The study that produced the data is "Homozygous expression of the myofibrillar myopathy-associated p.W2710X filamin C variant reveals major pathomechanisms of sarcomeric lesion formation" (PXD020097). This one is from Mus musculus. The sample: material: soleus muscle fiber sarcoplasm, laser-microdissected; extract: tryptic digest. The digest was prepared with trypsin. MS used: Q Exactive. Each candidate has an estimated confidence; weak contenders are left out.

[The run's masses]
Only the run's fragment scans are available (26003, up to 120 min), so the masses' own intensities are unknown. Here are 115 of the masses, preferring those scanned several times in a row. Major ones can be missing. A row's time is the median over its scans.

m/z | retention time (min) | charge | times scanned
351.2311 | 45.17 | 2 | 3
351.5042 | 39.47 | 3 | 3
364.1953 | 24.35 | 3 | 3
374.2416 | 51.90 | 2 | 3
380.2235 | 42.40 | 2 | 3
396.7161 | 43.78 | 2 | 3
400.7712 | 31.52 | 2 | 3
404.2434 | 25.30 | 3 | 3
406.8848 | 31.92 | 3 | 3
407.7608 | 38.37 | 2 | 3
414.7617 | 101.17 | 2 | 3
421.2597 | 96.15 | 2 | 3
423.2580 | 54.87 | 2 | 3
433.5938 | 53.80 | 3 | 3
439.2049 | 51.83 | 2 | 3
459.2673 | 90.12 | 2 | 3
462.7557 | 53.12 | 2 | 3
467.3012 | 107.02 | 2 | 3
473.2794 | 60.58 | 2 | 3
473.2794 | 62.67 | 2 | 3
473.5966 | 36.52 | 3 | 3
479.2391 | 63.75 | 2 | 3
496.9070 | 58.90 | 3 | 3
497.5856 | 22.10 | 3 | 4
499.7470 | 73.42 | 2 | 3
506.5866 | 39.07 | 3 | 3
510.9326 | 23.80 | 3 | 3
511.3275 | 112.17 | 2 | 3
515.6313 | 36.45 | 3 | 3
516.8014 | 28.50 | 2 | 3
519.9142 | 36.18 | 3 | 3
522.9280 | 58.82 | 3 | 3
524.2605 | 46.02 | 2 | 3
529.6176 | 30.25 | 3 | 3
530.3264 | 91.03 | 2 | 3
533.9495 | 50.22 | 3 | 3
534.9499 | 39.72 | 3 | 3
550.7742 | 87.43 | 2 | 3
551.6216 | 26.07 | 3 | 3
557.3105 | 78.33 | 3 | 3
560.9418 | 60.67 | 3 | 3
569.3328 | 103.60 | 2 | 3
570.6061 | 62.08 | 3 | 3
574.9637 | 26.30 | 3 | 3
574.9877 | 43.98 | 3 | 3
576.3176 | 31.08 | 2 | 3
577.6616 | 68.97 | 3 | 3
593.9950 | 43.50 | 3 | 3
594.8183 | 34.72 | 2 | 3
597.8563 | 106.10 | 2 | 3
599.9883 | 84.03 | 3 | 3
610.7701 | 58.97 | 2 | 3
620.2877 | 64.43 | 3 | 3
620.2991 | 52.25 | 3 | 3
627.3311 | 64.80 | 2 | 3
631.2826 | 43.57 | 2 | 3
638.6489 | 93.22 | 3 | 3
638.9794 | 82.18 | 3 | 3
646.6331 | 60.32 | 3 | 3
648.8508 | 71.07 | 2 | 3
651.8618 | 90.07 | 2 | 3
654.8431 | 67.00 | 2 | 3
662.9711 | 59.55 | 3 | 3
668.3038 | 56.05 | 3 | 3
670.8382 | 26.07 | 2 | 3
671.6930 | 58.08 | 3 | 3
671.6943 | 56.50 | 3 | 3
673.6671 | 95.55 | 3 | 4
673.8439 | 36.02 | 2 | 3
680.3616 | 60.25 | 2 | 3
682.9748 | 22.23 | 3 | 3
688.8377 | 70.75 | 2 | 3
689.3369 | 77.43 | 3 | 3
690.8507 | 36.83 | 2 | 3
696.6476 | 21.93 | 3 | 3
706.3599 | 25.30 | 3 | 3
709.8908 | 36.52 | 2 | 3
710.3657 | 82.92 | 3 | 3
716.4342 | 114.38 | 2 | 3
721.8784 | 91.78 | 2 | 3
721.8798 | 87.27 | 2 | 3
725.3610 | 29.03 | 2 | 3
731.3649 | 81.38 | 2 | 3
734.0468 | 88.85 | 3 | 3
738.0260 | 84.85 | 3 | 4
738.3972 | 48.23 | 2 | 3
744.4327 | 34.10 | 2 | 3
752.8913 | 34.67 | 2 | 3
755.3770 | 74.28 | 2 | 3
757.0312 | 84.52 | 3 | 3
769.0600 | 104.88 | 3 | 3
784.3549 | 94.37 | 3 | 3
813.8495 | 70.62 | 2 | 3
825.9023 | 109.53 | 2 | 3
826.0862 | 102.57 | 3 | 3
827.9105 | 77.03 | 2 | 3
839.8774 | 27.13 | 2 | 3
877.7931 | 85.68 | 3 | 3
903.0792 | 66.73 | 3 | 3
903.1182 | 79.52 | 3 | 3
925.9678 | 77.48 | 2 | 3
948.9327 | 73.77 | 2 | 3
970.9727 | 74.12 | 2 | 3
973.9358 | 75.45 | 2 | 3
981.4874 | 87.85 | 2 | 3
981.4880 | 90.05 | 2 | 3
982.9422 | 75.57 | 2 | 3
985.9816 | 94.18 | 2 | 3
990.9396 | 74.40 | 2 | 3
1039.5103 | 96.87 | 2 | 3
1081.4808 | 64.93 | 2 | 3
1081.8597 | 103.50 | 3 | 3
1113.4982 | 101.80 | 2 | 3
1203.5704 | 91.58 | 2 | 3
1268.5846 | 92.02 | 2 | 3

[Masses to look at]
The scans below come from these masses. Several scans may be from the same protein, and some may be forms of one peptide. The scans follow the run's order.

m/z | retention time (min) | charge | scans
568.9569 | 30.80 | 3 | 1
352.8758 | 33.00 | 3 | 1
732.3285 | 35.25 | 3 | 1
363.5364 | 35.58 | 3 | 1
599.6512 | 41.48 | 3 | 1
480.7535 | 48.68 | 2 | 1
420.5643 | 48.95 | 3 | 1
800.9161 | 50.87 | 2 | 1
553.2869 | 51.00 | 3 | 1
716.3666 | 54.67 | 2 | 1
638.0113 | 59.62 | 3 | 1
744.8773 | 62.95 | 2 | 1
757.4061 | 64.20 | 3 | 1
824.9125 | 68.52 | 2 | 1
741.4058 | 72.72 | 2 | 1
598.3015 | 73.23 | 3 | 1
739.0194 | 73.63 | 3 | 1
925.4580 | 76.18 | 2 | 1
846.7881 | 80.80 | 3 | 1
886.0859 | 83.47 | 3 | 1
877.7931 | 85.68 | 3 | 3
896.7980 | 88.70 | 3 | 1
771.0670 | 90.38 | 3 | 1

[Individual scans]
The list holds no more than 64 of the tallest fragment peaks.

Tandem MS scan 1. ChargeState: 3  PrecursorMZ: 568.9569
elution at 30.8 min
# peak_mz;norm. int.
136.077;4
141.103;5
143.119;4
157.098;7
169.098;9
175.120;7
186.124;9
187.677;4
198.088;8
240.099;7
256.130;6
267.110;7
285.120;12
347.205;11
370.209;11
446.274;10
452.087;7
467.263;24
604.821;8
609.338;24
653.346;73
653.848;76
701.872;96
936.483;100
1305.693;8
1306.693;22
Possible peptides:
#1 AGSSPPSK[Carbamidomethyl]PTEYVTAR 0.70
#2 other 0.30
Peak labels: 175.120 = y1, 347.205 = y3, 446.274 = y4, 609.338 = y5, 936.483 = y8, 604.821 = y10^2, 1305.693 = y11, 653.346 = y11^2, 701.872 = y12^2, 198.088 = b3-H2O, 285.120 = b4-H2O, 370.209 = int(PSK[Carbamidomethyl]), 467.263 = int(PPSK[Carbamidomethyl]), 136.077 = immonium Y, 653.848 = y11^2+i

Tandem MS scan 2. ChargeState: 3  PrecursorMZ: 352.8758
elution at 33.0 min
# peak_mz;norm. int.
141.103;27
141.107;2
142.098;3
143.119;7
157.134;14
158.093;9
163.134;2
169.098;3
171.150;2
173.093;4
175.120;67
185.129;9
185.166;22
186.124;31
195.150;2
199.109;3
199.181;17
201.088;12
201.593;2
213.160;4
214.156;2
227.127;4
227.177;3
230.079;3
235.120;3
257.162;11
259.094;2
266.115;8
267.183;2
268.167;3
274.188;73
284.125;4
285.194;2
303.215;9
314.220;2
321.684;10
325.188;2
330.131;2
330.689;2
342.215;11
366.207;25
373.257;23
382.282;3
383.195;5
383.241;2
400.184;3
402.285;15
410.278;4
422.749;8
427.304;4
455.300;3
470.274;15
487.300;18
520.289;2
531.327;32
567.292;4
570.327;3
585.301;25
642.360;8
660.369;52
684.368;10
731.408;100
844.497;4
Possible peptides:
#1 [Carbamidomethyl]-KVGIDNVVR 0.85
#2 K[Carbamidomethyl]VGIDNVVR 0.05
Positional isomers that this scan does not fully resolve.
Peak labels (top candidate): 175.120 = y1, 274.188 = y2, 373.257 = y3, 487.300 = y4, 186.124 = b1, 285.194 = b2, 342.215 = b3, 455.300 = b4, 570.327 = b5, 684.368 = b6, 158.093 = y1-NH3, 257.162 = y2-NH3, 470.274 = y4-NH3, 585.301 = y5-NH3, 267.183 = b2-H2O, 268.167 = b2-NH3, 325.188 = b3-NH3, 314.220 = a3, 427.304 = a4, 230.079 = int(DN), 400.184 = int(GIDN)

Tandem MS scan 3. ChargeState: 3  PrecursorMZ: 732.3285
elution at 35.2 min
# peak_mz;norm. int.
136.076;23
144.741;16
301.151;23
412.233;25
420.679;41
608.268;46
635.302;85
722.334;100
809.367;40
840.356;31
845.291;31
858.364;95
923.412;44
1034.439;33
Possible peptides:
#1 [Carbamidomethyl]-KDSGYYSLTAENSSGSDTQK 0.40
#2 other 0.60
Peak labels: 635.302 = y6, 722.334 = y7, 809.367 = y8, 923.412 = y9, 301.151 = b2, 608.268 = b5, 858.364 = b7, 1034.439 = y10-H2O, 840.356 = b7-H2O, 420.679 = b7-H2O^2, 136.076 = immonium Y

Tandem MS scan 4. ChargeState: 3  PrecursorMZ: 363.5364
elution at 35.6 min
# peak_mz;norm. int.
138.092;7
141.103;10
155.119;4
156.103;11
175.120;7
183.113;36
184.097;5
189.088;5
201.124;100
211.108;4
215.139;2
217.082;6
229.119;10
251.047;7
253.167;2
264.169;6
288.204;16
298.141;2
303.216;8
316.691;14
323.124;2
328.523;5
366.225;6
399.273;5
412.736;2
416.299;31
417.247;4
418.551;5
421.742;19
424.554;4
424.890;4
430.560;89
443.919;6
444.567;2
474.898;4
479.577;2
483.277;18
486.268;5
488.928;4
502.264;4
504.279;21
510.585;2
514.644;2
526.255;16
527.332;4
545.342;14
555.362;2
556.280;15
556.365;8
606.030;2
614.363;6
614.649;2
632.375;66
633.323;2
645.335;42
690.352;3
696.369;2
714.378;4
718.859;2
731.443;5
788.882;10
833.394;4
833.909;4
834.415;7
Possible peptides:
#1 DLEVSEIRK 0.99
Peak labels: 303.216 = y2, 416.299 = y3, 545.342 = y4, 632.375 = y5, 316.691 = y5^2, 731.443 = y6, 366.225 = y6^2, 229.119 = b2, 399.273 = y3-NH3, 527.332 = y4-H2O, 264.169 = y4-H2O^2, 614.363 = y5-H2O, 421.742 = y7-H2O^2, 211.108 = b2-H2O, 526.255 = b5-H2O, 201.124 = a2, 189.088 = int(SE-CO), 217.082 = int(SE), 486.268 = int(SEIR)

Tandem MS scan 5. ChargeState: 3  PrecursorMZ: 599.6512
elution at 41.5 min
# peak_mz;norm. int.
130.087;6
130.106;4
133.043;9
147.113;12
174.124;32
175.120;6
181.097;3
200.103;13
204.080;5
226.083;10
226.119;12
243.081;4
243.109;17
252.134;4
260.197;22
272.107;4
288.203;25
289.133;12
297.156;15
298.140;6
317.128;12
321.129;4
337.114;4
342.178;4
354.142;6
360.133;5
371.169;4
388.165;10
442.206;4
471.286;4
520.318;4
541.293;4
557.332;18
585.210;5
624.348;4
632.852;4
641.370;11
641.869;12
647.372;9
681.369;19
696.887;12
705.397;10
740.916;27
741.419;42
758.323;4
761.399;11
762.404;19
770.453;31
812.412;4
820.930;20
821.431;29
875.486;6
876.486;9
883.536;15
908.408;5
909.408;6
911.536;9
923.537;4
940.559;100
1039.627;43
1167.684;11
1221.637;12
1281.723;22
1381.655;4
Possible peptides:
#1 [Carbamidomethyl]-VC[Carbamidomethyl]AQNQVGIGRPAELK 0.85
#2 other 0.15
Peak labels: 147.113 = y1, 260.197 = y2, 557.332 = y5, 770.453 = y7, 883.536 = y8, 940.559 = y9, 1039.627 = y10, 520.318 = y10^2, 1167.684 = y11, 1281.723 = y12, 641.370 = y12^2, 705.397 = y13^2, 740.916 = y14^2, 820.930 = y15^2, 317.128 = b2, 388.165 = b3, 758.323 = b6, 130.087 = y1-NH3, 923.537 = y9-NH3, 632.852 = y12-NH3^2, 696.887 = y13-NH3^2, 812.412 = y15-NH3^2, 289.133 = a2, 200.103 = int(AQ), 243.109 = int(QN), 298.140 = int(PAE), 342.178 = int(NQV), 360.133 = int(C[Carbamidomethyl]AQ), 371.169 = int(QNQ), 442.206 = int(AQNQ), 133.043 = immonium C(cam), 641.869 = y12^2+i, 741.419 = y14^2+i, 821.431 = y15^2+i

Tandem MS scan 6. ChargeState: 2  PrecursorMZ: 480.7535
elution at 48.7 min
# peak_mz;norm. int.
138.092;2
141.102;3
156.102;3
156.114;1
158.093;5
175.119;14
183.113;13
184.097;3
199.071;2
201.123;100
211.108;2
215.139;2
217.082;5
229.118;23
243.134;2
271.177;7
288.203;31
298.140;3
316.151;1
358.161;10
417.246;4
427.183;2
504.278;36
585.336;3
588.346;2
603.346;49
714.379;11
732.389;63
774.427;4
Relative to scan 4, this peptide measures about 128.09 Da lighter. The peaks in common include that scan's b2. Moved by the same mass: that scan's y2 to 175.119 (y1 here), y3 to 288.203 (y2 here), y4 to 417.246 (y3 here), y5 to 504.278 (y4 here), y6 to 603.346 (y5 here).
Possible peptides:
#1 DLEVSEIR 0.99
Peak labels: 175.119 = y1, 288.203 = y2, 417.246 = y3, 504.278 = y4, 603.346 = y5, 732.389 = y6, 229.118 = b2, 358.161 = b3, 158.093 = y1-NH3, 271.177 = y2-NH3, 585.336 = y5-H2O, 714.379 = y6-H2O, 211.108 = b2-H2O, 201.123 = a2, 199.071 = int(SE-H2O), 215.139 = int(LE-CO), 217.082 = int(SE), 243.134 = int(LE), 298.140 = int(EVS-H2O), 316.151 = int(EVS)

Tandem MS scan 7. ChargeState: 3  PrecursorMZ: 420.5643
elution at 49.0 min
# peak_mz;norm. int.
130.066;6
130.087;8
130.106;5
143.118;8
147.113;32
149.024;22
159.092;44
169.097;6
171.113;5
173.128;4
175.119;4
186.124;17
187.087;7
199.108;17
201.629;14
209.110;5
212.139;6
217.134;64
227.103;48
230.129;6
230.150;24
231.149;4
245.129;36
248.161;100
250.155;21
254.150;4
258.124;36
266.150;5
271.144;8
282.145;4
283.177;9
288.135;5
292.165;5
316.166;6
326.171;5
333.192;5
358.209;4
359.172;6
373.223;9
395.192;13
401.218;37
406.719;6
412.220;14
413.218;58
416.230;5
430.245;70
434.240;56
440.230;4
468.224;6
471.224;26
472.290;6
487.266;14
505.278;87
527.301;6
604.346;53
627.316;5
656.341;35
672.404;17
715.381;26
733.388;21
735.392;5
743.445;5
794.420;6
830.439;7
Possible peptides:
#1 GKPFPEVAWTK 0.99
Peak labels: 147.113 = y1, 248.161 = y2, 434.240 = y3, 505.278 = y4, 604.346 = y5, 733.388 = y6, 830.439 = y7, 186.124 = b2, 283.177 = b3, 430.245 = b4, 527.301 = b5, 656.341 = b6, 130.087 = y1-NH3, 230.150 = y2-H2O, 416.230 = y3-H2O, 209.110 = y3-NH3^2, 487.266 = y4-H2O, 715.381 = y6-H2O, 406.719 = y7-H2O^2, 169.097 = b2-NH3, 266.150 = b3-NH3, 413.218 = b4-NH3, 143.118 = int(VA-CO), 171.113 = int(VA), 199.108 = int(PE-CO), 217.134 = int(PF-CO), 227.103 = int(PE), 230.129 = int(AW-CO), 245.129 = int(PF), 258.124 = int(AW), 288.135 = int(WT), 326.171 = int(PEV), 359.172 = int(AWT), 373.223 = int(KPF), 471.224 = int(PFPE), 159.092 = immonium W

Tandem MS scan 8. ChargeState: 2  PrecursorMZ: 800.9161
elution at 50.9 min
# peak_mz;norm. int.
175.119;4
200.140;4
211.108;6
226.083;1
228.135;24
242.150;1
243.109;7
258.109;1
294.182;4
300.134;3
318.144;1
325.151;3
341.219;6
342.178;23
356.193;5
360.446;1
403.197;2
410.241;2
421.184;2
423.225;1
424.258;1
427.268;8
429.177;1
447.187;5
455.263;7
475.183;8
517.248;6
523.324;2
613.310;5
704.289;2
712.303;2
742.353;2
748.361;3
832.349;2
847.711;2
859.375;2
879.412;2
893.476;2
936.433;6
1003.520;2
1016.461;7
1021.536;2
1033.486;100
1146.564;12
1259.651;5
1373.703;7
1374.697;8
Possible peptides:
#1 VQNLLPGHEYQFR 0.99
Peak labels: 175.119 = y1, 613.310 = y4, 742.353 = y5, 879.412 = y6, 936.433 = y7, 1033.486 = y8, 517.248 = y8^2, 1146.564 = y9, 1259.651 = y10, 1373.703 = y11, 228.135 = b2, 342.178 = b3, 455.263 = b4, 1016.461 = y8-NH3, 211.108 = b2-NH3, 325.151 = b3-NH3, 200.140 = a2, 427.268 = a4, 243.109 = int(QN), 341.219 = int(NLL), 356.193 = int(QNL), 421.184 = int(PGHE), 712.303 = int(PGHEYQ), 1374.697 = y11+i

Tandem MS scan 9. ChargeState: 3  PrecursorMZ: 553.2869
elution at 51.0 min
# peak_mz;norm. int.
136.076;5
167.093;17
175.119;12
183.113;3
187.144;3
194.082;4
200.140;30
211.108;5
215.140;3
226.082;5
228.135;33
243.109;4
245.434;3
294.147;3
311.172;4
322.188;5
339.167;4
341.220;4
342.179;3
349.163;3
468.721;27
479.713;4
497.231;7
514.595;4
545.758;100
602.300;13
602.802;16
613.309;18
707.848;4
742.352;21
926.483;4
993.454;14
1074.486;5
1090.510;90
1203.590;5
Relative to scan 8, the neutral mass is about 57.02 Da heavier. Recurring here: scan 8's b2, b3, y1, y4 and y5. Shifted by that mass, divided by the ion's charge: that scan's y7 to 993.454, y8 to 1090.510, y8^2 to 545.758, y9 to 1203.590.
Possible peptides:
#1 VQNLLPGH[Carbamidomethyl]EYQFR 0.75
#2 other 0.25
Peak labels: 175.119 = y1, 322.188 = y2, 613.309 = y4, 742.352 = y5, 468.721 = y6^2, 993.454 = y7, 497.231 = y7^2, 1090.510 = y8, 545.758 = y8^2, 1203.590 = y9, 602.300 = y9^2, 228.135 = b2, 342.179 = b3, 211.108 = b2-NH3, 200.140 = a2, 243.109 = int(QN), 341.220 = int(NLL), 349.163 = int(PGH[Carbamidomethyl]), 136.076 = immonium Y, 602.802 = y9^2+i

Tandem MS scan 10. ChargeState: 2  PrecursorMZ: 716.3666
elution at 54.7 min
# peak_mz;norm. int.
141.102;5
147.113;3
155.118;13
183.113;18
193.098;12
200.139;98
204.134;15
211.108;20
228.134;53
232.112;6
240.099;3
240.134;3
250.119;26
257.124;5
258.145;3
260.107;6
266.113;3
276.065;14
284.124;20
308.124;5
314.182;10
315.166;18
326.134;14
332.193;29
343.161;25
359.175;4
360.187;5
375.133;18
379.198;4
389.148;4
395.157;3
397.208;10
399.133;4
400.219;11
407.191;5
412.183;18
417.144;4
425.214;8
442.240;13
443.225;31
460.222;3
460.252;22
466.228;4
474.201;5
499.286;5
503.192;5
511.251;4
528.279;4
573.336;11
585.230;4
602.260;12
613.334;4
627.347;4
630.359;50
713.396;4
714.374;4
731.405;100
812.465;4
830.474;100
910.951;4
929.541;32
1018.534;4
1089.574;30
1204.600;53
Possible peptides:
#1 NLDC[Carbamidomethyl]VVTGLQQGK 0.99
Peak labels: 147.113 = y1, 204.134 = y2, 332.193 = y3, 460.252 = y4, 573.336 = y5, 630.359 = y6, 731.405 = y7, 830.474 = y8, 929.541 = y9, 1089.574 = y10, 1204.600 = y11, 228.134 = b2, 343.161 = b3, 503.192 = b4, 602.260 = b5, 314.182 = y3-H2O, 442.240 = y4-H2O, 443.225 = y4-NH3, 613.334 = y6-NH3, 713.396 = y7-H2O, 714.374 = y7-NH3, 812.465 = y8-H2O, 211.108 = b2-NH3, 326.134 = b3-NH3, 585.230 = b5-NH3, 200.139 = a2, 315.166 = a3, 232.112 = int(C[Carbamidomethyl]V-CO), 240.134 = int(VTG-H2O), 257.124 = int(QQ), 258.145 = int(VTG), 260.107 = int(C[Carbamidomethyl]V), 276.065 = int(DC[Carbamidomethyl]), 359.175 = int(C[Carbamidomethyl]VV), 375.133 = int(DC[Carbamidomethyl]V), 389.148 = int(LDC[Carbamidomethyl]), 400.219 = int(TGLQ), 460.222 = int(C[Carbamidomethyl]VVT), 474.201 = int(DC[Carbamidomethyl]VV)

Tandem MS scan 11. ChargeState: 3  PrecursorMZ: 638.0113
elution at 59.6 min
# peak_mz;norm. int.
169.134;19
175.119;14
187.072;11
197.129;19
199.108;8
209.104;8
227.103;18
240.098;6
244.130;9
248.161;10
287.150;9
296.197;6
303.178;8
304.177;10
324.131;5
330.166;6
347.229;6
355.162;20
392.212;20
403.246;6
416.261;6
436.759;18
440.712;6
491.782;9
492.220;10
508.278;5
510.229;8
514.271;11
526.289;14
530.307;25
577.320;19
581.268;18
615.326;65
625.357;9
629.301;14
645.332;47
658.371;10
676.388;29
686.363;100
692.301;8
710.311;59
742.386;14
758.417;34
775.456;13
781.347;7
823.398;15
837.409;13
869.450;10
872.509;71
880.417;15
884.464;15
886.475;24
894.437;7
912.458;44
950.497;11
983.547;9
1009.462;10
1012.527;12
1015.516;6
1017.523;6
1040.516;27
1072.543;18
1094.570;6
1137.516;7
Possible peptides:
#1 FRVPDAPEQPVVTEVTK 0.99
Peak labels: 248.161 = y2, 347.229 = y3, 577.320 = y5, 676.388 = y6, 775.456 = y7, 872.509 = y8, 436.759 = y8^2, 304.177 = b2, 403.246 = b3, 615.326 = b5, 686.363 = b6, 392.212 = b7^2, 912.458 = b8, 1040.516 = b9, 658.371 = y6-H2O, 983.547 = y9-NH3, 491.782 = y9-H2O^2, 287.150 = b2-NH3, 884.464 = a8, 1012.527 = a9, 169.134 = int(VP-CO), 187.072 = int(DA), 197.129 = int(VP), 199.108 = int(PE-CO), 227.103 = int(PE), 296.197 = int(PVV), 330.166 = int(VTE), 355.162 = int(PEQ), 526.289 = int(PVVTE), 625.357 = int(PVVTEV)

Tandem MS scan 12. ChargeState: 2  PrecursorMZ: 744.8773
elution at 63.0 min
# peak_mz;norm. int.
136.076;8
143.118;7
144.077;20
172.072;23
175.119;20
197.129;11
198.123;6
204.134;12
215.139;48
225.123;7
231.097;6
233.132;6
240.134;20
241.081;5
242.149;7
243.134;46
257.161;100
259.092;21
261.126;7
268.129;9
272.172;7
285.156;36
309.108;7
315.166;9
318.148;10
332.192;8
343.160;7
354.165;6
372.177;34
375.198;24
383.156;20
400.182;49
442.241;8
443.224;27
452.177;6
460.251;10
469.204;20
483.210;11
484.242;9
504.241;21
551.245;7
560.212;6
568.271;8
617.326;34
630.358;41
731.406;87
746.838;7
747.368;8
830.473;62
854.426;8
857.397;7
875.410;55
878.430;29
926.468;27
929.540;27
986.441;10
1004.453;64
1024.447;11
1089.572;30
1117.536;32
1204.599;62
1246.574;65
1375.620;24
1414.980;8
Compared with scan 10, this peptide measures about 57.02 Da heavier. Recurring here: that scan's y3, y4, y6, y7, y8, y9, y10 and y11. Moved by the same mass: scan 10's b2 to 285.156, b3 to 400.182, b4 to 560.212.
Possible peptides:
#1 [Carbamidomethyl]-NLDC[Carbamidomethyl]VVTGLQQGK 0.70
#2 other 0.30
Peak labels: 204.134 = y2, 332.192 = y3, 460.251 = y4, 630.358 = y6, 731.406 = y7, 830.473 = y8, 929.540 = y9, 1089.572 = y10, 1204.599 = y11, 172.072 = b1, 285.156 = b2, 400.182 = b3, 560.212 = b4, 315.166 = y3-NH3, 442.241 = y4-H2O, 443.224 = y4-NH3, 268.129 = b2-NH3, 383.156 = b3-NH3, 144.077 = a1, 257.161 = a2, 242.149 = int(LQ)

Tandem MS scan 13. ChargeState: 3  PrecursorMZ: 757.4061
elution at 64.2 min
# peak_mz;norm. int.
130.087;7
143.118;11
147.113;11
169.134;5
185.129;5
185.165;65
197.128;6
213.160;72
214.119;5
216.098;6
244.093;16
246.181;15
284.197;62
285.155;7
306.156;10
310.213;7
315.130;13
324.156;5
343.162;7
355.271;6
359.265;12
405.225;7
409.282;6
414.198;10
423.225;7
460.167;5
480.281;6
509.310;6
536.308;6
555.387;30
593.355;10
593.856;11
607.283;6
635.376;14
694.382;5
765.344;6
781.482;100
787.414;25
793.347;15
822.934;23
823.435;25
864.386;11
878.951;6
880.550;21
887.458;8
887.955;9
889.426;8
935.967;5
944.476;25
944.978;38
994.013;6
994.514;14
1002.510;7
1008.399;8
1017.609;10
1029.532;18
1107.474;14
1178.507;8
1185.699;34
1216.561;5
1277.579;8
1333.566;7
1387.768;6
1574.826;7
Possible peptides:
#1 VLAVNEAGESDPAHVPEPVLVK 0.99
Peak labels: 147.113 = y1, 246.181 = y2, 359.265 = y3, 555.387 = y5, 781.482 = y7, 880.550 = y8, 1017.609 = y9, 509.310 = y9^2, 1185.699 = y11, 593.355 = y11^2, 1387.768 = y13, 694.382 = y13^2, 787.414 = y15^2, 822.934 = y16^2, 887.458 = y17^2, 944.476 = y18^2, 994.013 = y19^2, 1029.532 = y20^2, 213.160 = b2, 284.197 = b3, 130.087 = y1-NH3, 935.967 = y18-NH3^2, 480.281 = b5-NH3, 185.165 = a2, 169.134 = int(VP-CO), 185.129 = int(LA), 197.128 = int(VP), 214.119 = int(VN), 216.098 = int(NE-CO), 244.093 = int(NE), 285.155 = int(AVN), 306.156 = int(PAH), 310.213 = int(PVL), 315.130 = int(NEA), 324.156 = int(PEP), 343.162 = int(VNE), 405.225 = int(PAHV), 409.282 = int(PVLV), 414.198 = int(AVNE), 423.225 = int(VPEP), 536.308 = int(PEPVL), 635.376 = int(PEPVLV), 593.856 = y11^2+i, 823.435 = y16^2+i, 887.955 = y17^2+i, 944.978 = y18^2+i

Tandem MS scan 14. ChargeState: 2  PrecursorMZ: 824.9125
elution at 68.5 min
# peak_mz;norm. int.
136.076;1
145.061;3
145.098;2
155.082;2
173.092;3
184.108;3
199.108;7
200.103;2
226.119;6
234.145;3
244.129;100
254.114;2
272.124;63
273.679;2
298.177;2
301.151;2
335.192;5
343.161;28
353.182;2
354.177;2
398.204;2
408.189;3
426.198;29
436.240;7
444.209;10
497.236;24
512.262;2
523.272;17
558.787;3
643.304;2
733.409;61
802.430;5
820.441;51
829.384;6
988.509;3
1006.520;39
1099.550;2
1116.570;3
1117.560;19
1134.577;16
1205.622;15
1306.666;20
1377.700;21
Possible peptides:
#1 [Carbamidomethyl]-DVATAQWSPLSTTSK 0.65
#2 D[Carbamidomethyl]VATAQWSPLSTTSK 0.05
#3 other 0.30
Positional isomers that this scan does not fully resolve.
Peak labels (top candidate): 234.145 = y2, 335.192 = y3, 436.240 = y4, 523.272 = y5, 733.409 = y7, 820.441 = y8, 1006.520 = y9, 1134.577 = y10, 1205.622 = y11, 1306.666 = y12, 1377.700 = y13, 272.124 = b2, 343.161 = b3, 444.209 = b4, 643.304 = b6, 829.384 = b7, 802.430 = y8-H2O, 988.509 = y9-H2O, 1116.570 = y10-H2O, 1117.560 = y10-NH3, 558.787 = y10-H2O^2, 254.114 = b2-H2O, 426.198 = b4-H2O, 497.236 = b5-H2O, 145.061 = a1, 244.129 = a2, 145.098 = int(AT-CO), 155.082 = int(AT-H2O), 173.092 = int(AT), 200.103 = int(AQ), 298.177 = int(SPL), 301.151 = int(TAQ)

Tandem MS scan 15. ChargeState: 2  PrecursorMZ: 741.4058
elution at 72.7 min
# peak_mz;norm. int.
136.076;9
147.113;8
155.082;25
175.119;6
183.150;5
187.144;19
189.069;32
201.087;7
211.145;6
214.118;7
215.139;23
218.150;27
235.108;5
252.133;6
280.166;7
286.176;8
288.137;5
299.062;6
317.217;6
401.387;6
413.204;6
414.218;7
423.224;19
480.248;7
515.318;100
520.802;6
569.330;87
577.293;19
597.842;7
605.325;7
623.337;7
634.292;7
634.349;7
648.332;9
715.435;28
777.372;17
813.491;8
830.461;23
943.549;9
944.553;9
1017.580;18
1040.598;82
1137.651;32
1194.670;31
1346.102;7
Possible peptides:
#1 MGVGPPLDSIPTVAK 0.99
Peak labels: 147.113 = y1, 218.150 = y2, 317.217 = y3, 515.318 = y5, 715.435 = y7, 830.461 = y8, 943.549 = y9, 1040.598 = y10, 520.802 = y10^2, 1137.651 = y11, 569.330 = y11^2, 1194.670 = y12, 597.842 = y12^2, 189.069 = b2, 288.137 = b3, 155.082 = int(GP), 183.150 = int(PL-CO), 211.145 = int(PL), 214.118 = int(GVG), 252.133 = int(GPP), 413.204 = int(PLDS), 423.224 = int(PPLD), 623.337 = int(PPLDSI), 944.553 = y9+i

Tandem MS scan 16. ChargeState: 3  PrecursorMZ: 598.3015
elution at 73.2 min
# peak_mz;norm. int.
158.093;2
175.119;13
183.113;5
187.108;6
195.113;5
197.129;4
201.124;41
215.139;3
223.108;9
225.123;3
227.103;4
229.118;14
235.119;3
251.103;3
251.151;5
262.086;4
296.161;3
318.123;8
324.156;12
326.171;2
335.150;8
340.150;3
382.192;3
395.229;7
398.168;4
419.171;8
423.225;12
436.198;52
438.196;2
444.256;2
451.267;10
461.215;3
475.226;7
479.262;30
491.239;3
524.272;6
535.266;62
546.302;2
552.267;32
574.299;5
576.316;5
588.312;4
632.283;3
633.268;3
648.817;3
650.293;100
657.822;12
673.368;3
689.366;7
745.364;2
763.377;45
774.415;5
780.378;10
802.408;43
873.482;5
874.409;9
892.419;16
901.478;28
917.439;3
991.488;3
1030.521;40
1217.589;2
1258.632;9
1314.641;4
Possible peptides:
#1 DILHPPEVELDVTC[Carbamidomethyl]R 0.99
Peak labels: 175.119 = y1, 335.150 = y2, 436.198 = y3, 535.266 = y4, 650.293 = y5, 763.377 = y6, 382.192 = y6^2, 892.419 = y7, 991.488 = y8, 1217.589 = y10, 1314.641 = y11, 657.822 = y11^2, 229.118 = b2, 479.262 = b4, 576.316 = b5, 673.368 = b6, 802.408 = b7, 901.478 = b8, 1030.521 = b9, 1258.632 = b11, 158.093 = y1-NH3, 318.123 = y2-NH3, 419.171 = y3-NH3, 632.283 = y5-H2O, 633.268 = y5-NH3, 745.364 = y6-H2O, 874.409 = y7-H2O, 438.196 = y7-NH3^2, 648.817 = y11-H2O^2, 201.124 = a2, 451.267 = a4, 774.415 = a7, 873.482 = a8, 195.113 = int(PP), 227.103 = int(PE), 235.119 = int(HP), 251.151 = int(LH), 262.086 = int(TC[Carbamidomethyl]), 324.156 = int(PPE), 326.171 = int(PEV), 423.225 = int(PPEV), 461.215 = int(HPPE), 552.267 = int(PPEVE)

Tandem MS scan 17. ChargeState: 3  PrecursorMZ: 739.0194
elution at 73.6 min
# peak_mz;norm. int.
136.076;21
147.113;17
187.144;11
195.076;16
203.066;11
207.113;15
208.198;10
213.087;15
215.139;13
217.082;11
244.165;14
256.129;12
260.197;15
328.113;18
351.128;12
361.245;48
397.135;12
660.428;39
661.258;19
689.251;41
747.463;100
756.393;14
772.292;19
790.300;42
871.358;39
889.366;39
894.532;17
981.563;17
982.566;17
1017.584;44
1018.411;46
Possible peptides:
#1 TDDH[Carbamidomethyl]YTVETDSFSSVLTIK 0.35
#2 [Carbamidomethyl]-TDDHYTVETDSFSSVLTIK 0.30
#3 other 0.35
Positional isomers that this scan does not fully resolve.
Peak labels (top candidate): 147.113 = y1, 260.197 = y2, 361.245 = y3, 660.428 = y6, 747.463 = y7, 894.532 = y8, 981.563 = y9, 217.082 = b2, 689.251 = b5, 790.300 = b6, 889.366 = b7, 1018.411 = b8, 661.258 = b11^2, 871.358 = b15^2, 772.292 = b6-H2O, 187.144 = int(LT-CO), 203.066 = int(DS), 215.139 = int(LT), 136.076 = immonium Y, 982.566 = y9+i

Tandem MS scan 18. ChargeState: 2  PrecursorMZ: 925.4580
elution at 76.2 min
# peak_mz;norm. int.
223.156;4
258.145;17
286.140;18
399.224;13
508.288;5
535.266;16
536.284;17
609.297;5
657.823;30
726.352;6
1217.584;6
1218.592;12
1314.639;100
Possible peptides:
#1 [Carbamidomethyl]-DILHPPEVELDVTC[Carbamidomethyl]R 0.40
#2 other 0.60
Peak labels: 535.266 = y4, 1217.584 = y10, 609.297 = y10^2, 1314.639 = y11, 657.823 = y11^2, 726.352 = y12^2, 286.140 = b2, 399.224 = b3, 536.284 = b4, 258.145 = a2, 508.288 = a4

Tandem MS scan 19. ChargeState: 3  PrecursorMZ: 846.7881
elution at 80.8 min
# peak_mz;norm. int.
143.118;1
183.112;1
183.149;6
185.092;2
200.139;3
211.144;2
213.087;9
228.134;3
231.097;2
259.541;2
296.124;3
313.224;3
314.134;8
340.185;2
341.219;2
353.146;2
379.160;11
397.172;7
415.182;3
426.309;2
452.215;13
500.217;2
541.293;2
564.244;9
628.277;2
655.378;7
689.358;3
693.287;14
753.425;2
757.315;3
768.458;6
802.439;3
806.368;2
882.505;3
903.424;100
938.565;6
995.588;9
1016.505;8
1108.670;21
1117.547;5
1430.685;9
Possible peptides:
#1 VKAENIIGLGLPDTTIPIEC[Carbamidomethyl]QEK 0.99
Peak labels: 564.244 = y4, 693.287 = y5, 806.368 = y6, 903.424 = y7, 452.215 = y7^2, 1016.505 = y8, 1117.547 = y9, 1430.685 = y12, 655.378 = b6, 768.458 = b7, 938.565 = b9, 995.588 = b10, 1108.670 = b11, 211.144 = b2-NH3, 185.092 = int(PD-CO), 200.139 = int(KA), 213.087 = int(PD), 228.134 = int(NI), 296.124 = int(PDT-H2O), 314.134 = int(PDT), 340.185 = int(PIE), 341.219 = int(NII), 415.182 = int(PDTT), 500.217 = int(PIEC[Carbamidomethyl]), 628.277 = int(PIEC[Carbamidomethyl]Q), 757.315 = int(PIEC[Carbamidomethyl]QE)

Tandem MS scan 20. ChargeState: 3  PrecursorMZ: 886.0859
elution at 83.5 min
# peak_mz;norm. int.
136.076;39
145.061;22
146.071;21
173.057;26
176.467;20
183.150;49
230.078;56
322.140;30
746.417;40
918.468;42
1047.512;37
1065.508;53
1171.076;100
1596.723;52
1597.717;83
Possible peptides:
#1 DGGSPITGYLVEYQEEGDK[Carbamidomethyl]DWIK 0.20
#2 DGGSPITGYLVEYQEEGDKD[Carbamidomethyl]WIK 0.10
#3 DGGSPITGYLVEYQEEGD[Carbamidomethyl]KDWIK 0.05
#4 other 0.65
Positional isomers that this scan does not fully resolve.
Peak labels (top candidate): 746.417 = y5, 918.468 = y7, 1047.512 = y8, 1596.723 = y12, 1065.508 = y17^2, 173.057 = b2, 230.078 = b3, 145.061 = a2, 322.140 = int(TGY), 136.076 = immonium Y, 1597.717 = y12+i

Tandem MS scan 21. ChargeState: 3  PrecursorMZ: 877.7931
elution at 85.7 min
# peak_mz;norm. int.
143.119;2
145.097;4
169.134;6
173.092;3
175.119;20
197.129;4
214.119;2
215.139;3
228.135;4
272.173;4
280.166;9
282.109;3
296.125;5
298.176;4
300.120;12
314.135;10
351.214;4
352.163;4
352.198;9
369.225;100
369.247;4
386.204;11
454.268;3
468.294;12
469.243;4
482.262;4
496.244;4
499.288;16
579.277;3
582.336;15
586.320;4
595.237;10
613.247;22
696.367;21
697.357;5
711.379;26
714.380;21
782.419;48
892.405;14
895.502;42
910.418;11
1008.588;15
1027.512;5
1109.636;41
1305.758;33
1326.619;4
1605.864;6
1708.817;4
Possible peptides:
#1 TAVNISQPSEPSDPVTILAENVPPR 0.99
Peak labels: 175.119 = y1, 272.173 = y2, 369.225 = y3, 468.294 = y4, 582.336 = y5, 711.379 = y6, 782.419 = y7, 895.502 = y8, 1008.588 = y9, 1109.636 = y10, 1305.758 = y12, 173.092 = b2, 386.204 = b4, 499.288 = b5, 586.320 = b6, 714.380 = b7, 1027.512 = b10, 1326.619 = b13, 351.214 = y3-H2O, 352.198 = y3-NH3, 482.262 = b5-NH3, 696.367 = b7-H2O, 697.357 = b7-NH3, 145.097 = a2, 169.134 = int(PV-CO), 197.129 = int(PV), 214.119 = int(VN), 215.139 = int(TI), 228.135 = int(NI), 280.166 = int(PVT-H2O), 282.109 = int(PSD-H2O), 296.125 = int(PSE-H2O), 298.176 = int(PVT), 300.120 = int(PSD), 314.135 = int(PSE), 496.244 = int(PSDPV), 613.247 = int(PSEPSD)

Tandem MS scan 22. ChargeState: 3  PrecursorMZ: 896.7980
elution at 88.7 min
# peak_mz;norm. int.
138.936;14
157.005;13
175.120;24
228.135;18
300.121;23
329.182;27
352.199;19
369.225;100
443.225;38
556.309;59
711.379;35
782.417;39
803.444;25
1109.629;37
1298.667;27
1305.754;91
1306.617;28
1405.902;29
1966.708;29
Possible peptides:
#1 [Carbamidomethyl]-TAVNISQPSEPSDPVTILAENVPPR 0.40
#2 other 0.60
Peak labels: 175.120 = y1, 369.225 = y3, 711.379 = y6, 782.417 = y7, 1109.629 = y10, 1305.754 = y12, 329.182 = b3, 443.225 = b4, 556.309 = b5, 352.199 = y3-NH3, 228.135 = int(NI), 300.121 = int(PSD)

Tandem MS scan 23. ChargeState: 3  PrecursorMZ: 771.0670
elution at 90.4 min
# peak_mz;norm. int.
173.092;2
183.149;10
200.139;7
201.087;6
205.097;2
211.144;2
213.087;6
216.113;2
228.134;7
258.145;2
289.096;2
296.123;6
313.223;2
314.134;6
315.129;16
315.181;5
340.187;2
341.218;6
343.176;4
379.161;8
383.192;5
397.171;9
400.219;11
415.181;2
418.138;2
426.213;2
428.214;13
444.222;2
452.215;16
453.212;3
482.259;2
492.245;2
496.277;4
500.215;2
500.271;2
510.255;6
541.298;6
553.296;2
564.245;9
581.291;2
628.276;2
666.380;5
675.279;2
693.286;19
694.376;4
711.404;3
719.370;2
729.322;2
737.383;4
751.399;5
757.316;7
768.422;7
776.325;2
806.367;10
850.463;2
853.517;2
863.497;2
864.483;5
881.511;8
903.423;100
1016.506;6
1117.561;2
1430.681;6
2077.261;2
Relative to scan 19, the neutral mass is about 227.16 Da lighter. The peaks in common include scan 19's y4, y5, y6, y7, y7^2, y8, y9 and y12. Shifted by that mass: scan 19's b6 to 428.214 (b4 here), b7 to 541.298 (b5 here), b9 to 711.404 (b7 here), b10 to 768.422 (b8 here), b11 to 881.511 (b9 here).
Possible peptides:
#1 AENIIGLGLPDTTIPIEC[Carbamidomethyl]QEK 0.99
Peak labels: 564.245 = y4, 693.286 = y5, 806.367 = y6, 903.423 = y7, 452.215 = y7^2, 1016.506 = y8, 1117.561 = y9, 1430.681 = y12, 201.087 = b2, 315.129 = b3, 428.214 = b4, 541.298 = b5, 711.404 = b7, 768.422 = b8, 881.511 = b9, 258.145 = y2-H2O, 675.279 = y5-H2O, 581.291 = b6-NH3, 694.376 = b7-NH3, 751.399 = b8-NH3, 863.497 = b9-H2O, 864.483 = b9-NH3, 173.092 = a2, 400.219 = a4, 853.517 = a9, 183.149 = int(LP-CO), 200.139 = int(NI-CO), 211.144 = int(LP), 213.087 = int(PD), 228.134 = int(NI), 289.096 = int(C[Carbamidomethyl]Q), 296.123 = int(PDT-H2O), 314.134 = int(PDT), 340.187 = int(PIE), 341.218 = int(NII), 383.192 = int(GLPD), 415.181 = int(PDTT), 418.138 = int(EC[Carbamidomethyl]Q), 500.215 = int(PIEC[Carbamidomethyl]), 628.276 = int(PIEC[Carbamidomethyl]Q), 757.316 = int(PIEC[Carbamidomethyl]QE)

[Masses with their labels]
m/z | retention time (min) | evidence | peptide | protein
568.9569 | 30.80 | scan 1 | AGSSPPSK[Carbamidomethyl]PTEYVTAR (uncertain) | Ttn, if the peptide is right
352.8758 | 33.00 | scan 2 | [Carbamidomethyl]-KVGIDNVVR (site uncertain) | Ttn
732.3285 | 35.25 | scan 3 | [Carbamidomethyl]-KDSGYYSLTAENSSGSDTQK (only a guess) | Ttn, if the peptide is right
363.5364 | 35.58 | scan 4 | DLEVSEIRK | Ttn
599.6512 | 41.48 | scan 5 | [Carbamidomethyl]-VC[Carbamidomethyl]AQNQVGIGRPAELK | Ttn
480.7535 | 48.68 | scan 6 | DLEVSEIR | Ttn
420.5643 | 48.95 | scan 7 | GKPFPEVAWTK | Ttn
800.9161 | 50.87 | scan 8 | VQNLLPGHEYQFR | Ttn
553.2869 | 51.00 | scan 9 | VQNLLPGH[Carbamidomethyl]EYQFR (uncertain) | Ttn, if the peptide is right
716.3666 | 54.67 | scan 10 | NLDC[Carbamidomethyl]VVTGLQQGK | Ttn
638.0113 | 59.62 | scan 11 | FRVPDAPEQPVVTEVTK | Ttn
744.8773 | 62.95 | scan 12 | [Carbamidomethyl]-NLDC[Carbamidomethyl]VVTGLQQGK (uncertain) | Ttn, if the peptide is right
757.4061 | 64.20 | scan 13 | VLAVNEAGESDPAHVPEPVLVK | Ttn
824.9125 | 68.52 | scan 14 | [Carbamidomethyl]-DVATAQWSPLSTTSK (uncertain) | Ttn, if the peptide is right
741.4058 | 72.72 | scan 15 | MGVGPPLDSIPTVAK | Ttn
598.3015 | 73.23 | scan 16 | DILHPPEVELDVTC[Carbamidomethyl]R | Ttn
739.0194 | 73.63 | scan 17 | TDDH[Carbamidomethyl]YTVETDSFSSVLTIK (only a guess) | Ttn, if the peptide is right
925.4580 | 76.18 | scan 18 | [Carbamidomethyl]-DILHPPEVELDVTC[Carbamidomethyl]R (only a guess) | Ttn, if the peptide is right
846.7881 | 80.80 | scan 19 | VKAENIIGLGLPDTTIPIEC[Carbamidomethyl]QEK | Ttn
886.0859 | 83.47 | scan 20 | DGGSPITGYLVEYQEEGDK[Carbamidomethyl]DWIK (only a guess) | Ttn, if the peptide is right
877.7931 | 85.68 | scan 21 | TAVNISQPSEPSDPVTILAENVPPR | Ttn
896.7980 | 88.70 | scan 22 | [Carbamidomethyl]-TAVNISQPSEPSDPVTILAENVPPR (only a guess) | Ttn, if the peptide is right
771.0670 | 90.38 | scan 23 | AENIIGLGLPDTTIPIEC[Carbamidomethyl]QEK | Ttn

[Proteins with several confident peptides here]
- Scans 2, 4, 5, 6, 7, 8, 10, 11, 13, 15, 16, 19, 21 and 23: 14 peptides of Titin (Ttn, A2ASS6). These scans cover residues 18798-18814, 18978-18999, 19104-19112, 19253-19265, 19271-19293, 19473-19487, 19690-19704, 20016-20026, 20246-20258, 20366-20381, 20431-20439 and 21059-21083 of its 35213 residues. Scans 1, 3, 9, 12, 14, 17, 18, 20 and 22 may belong here too.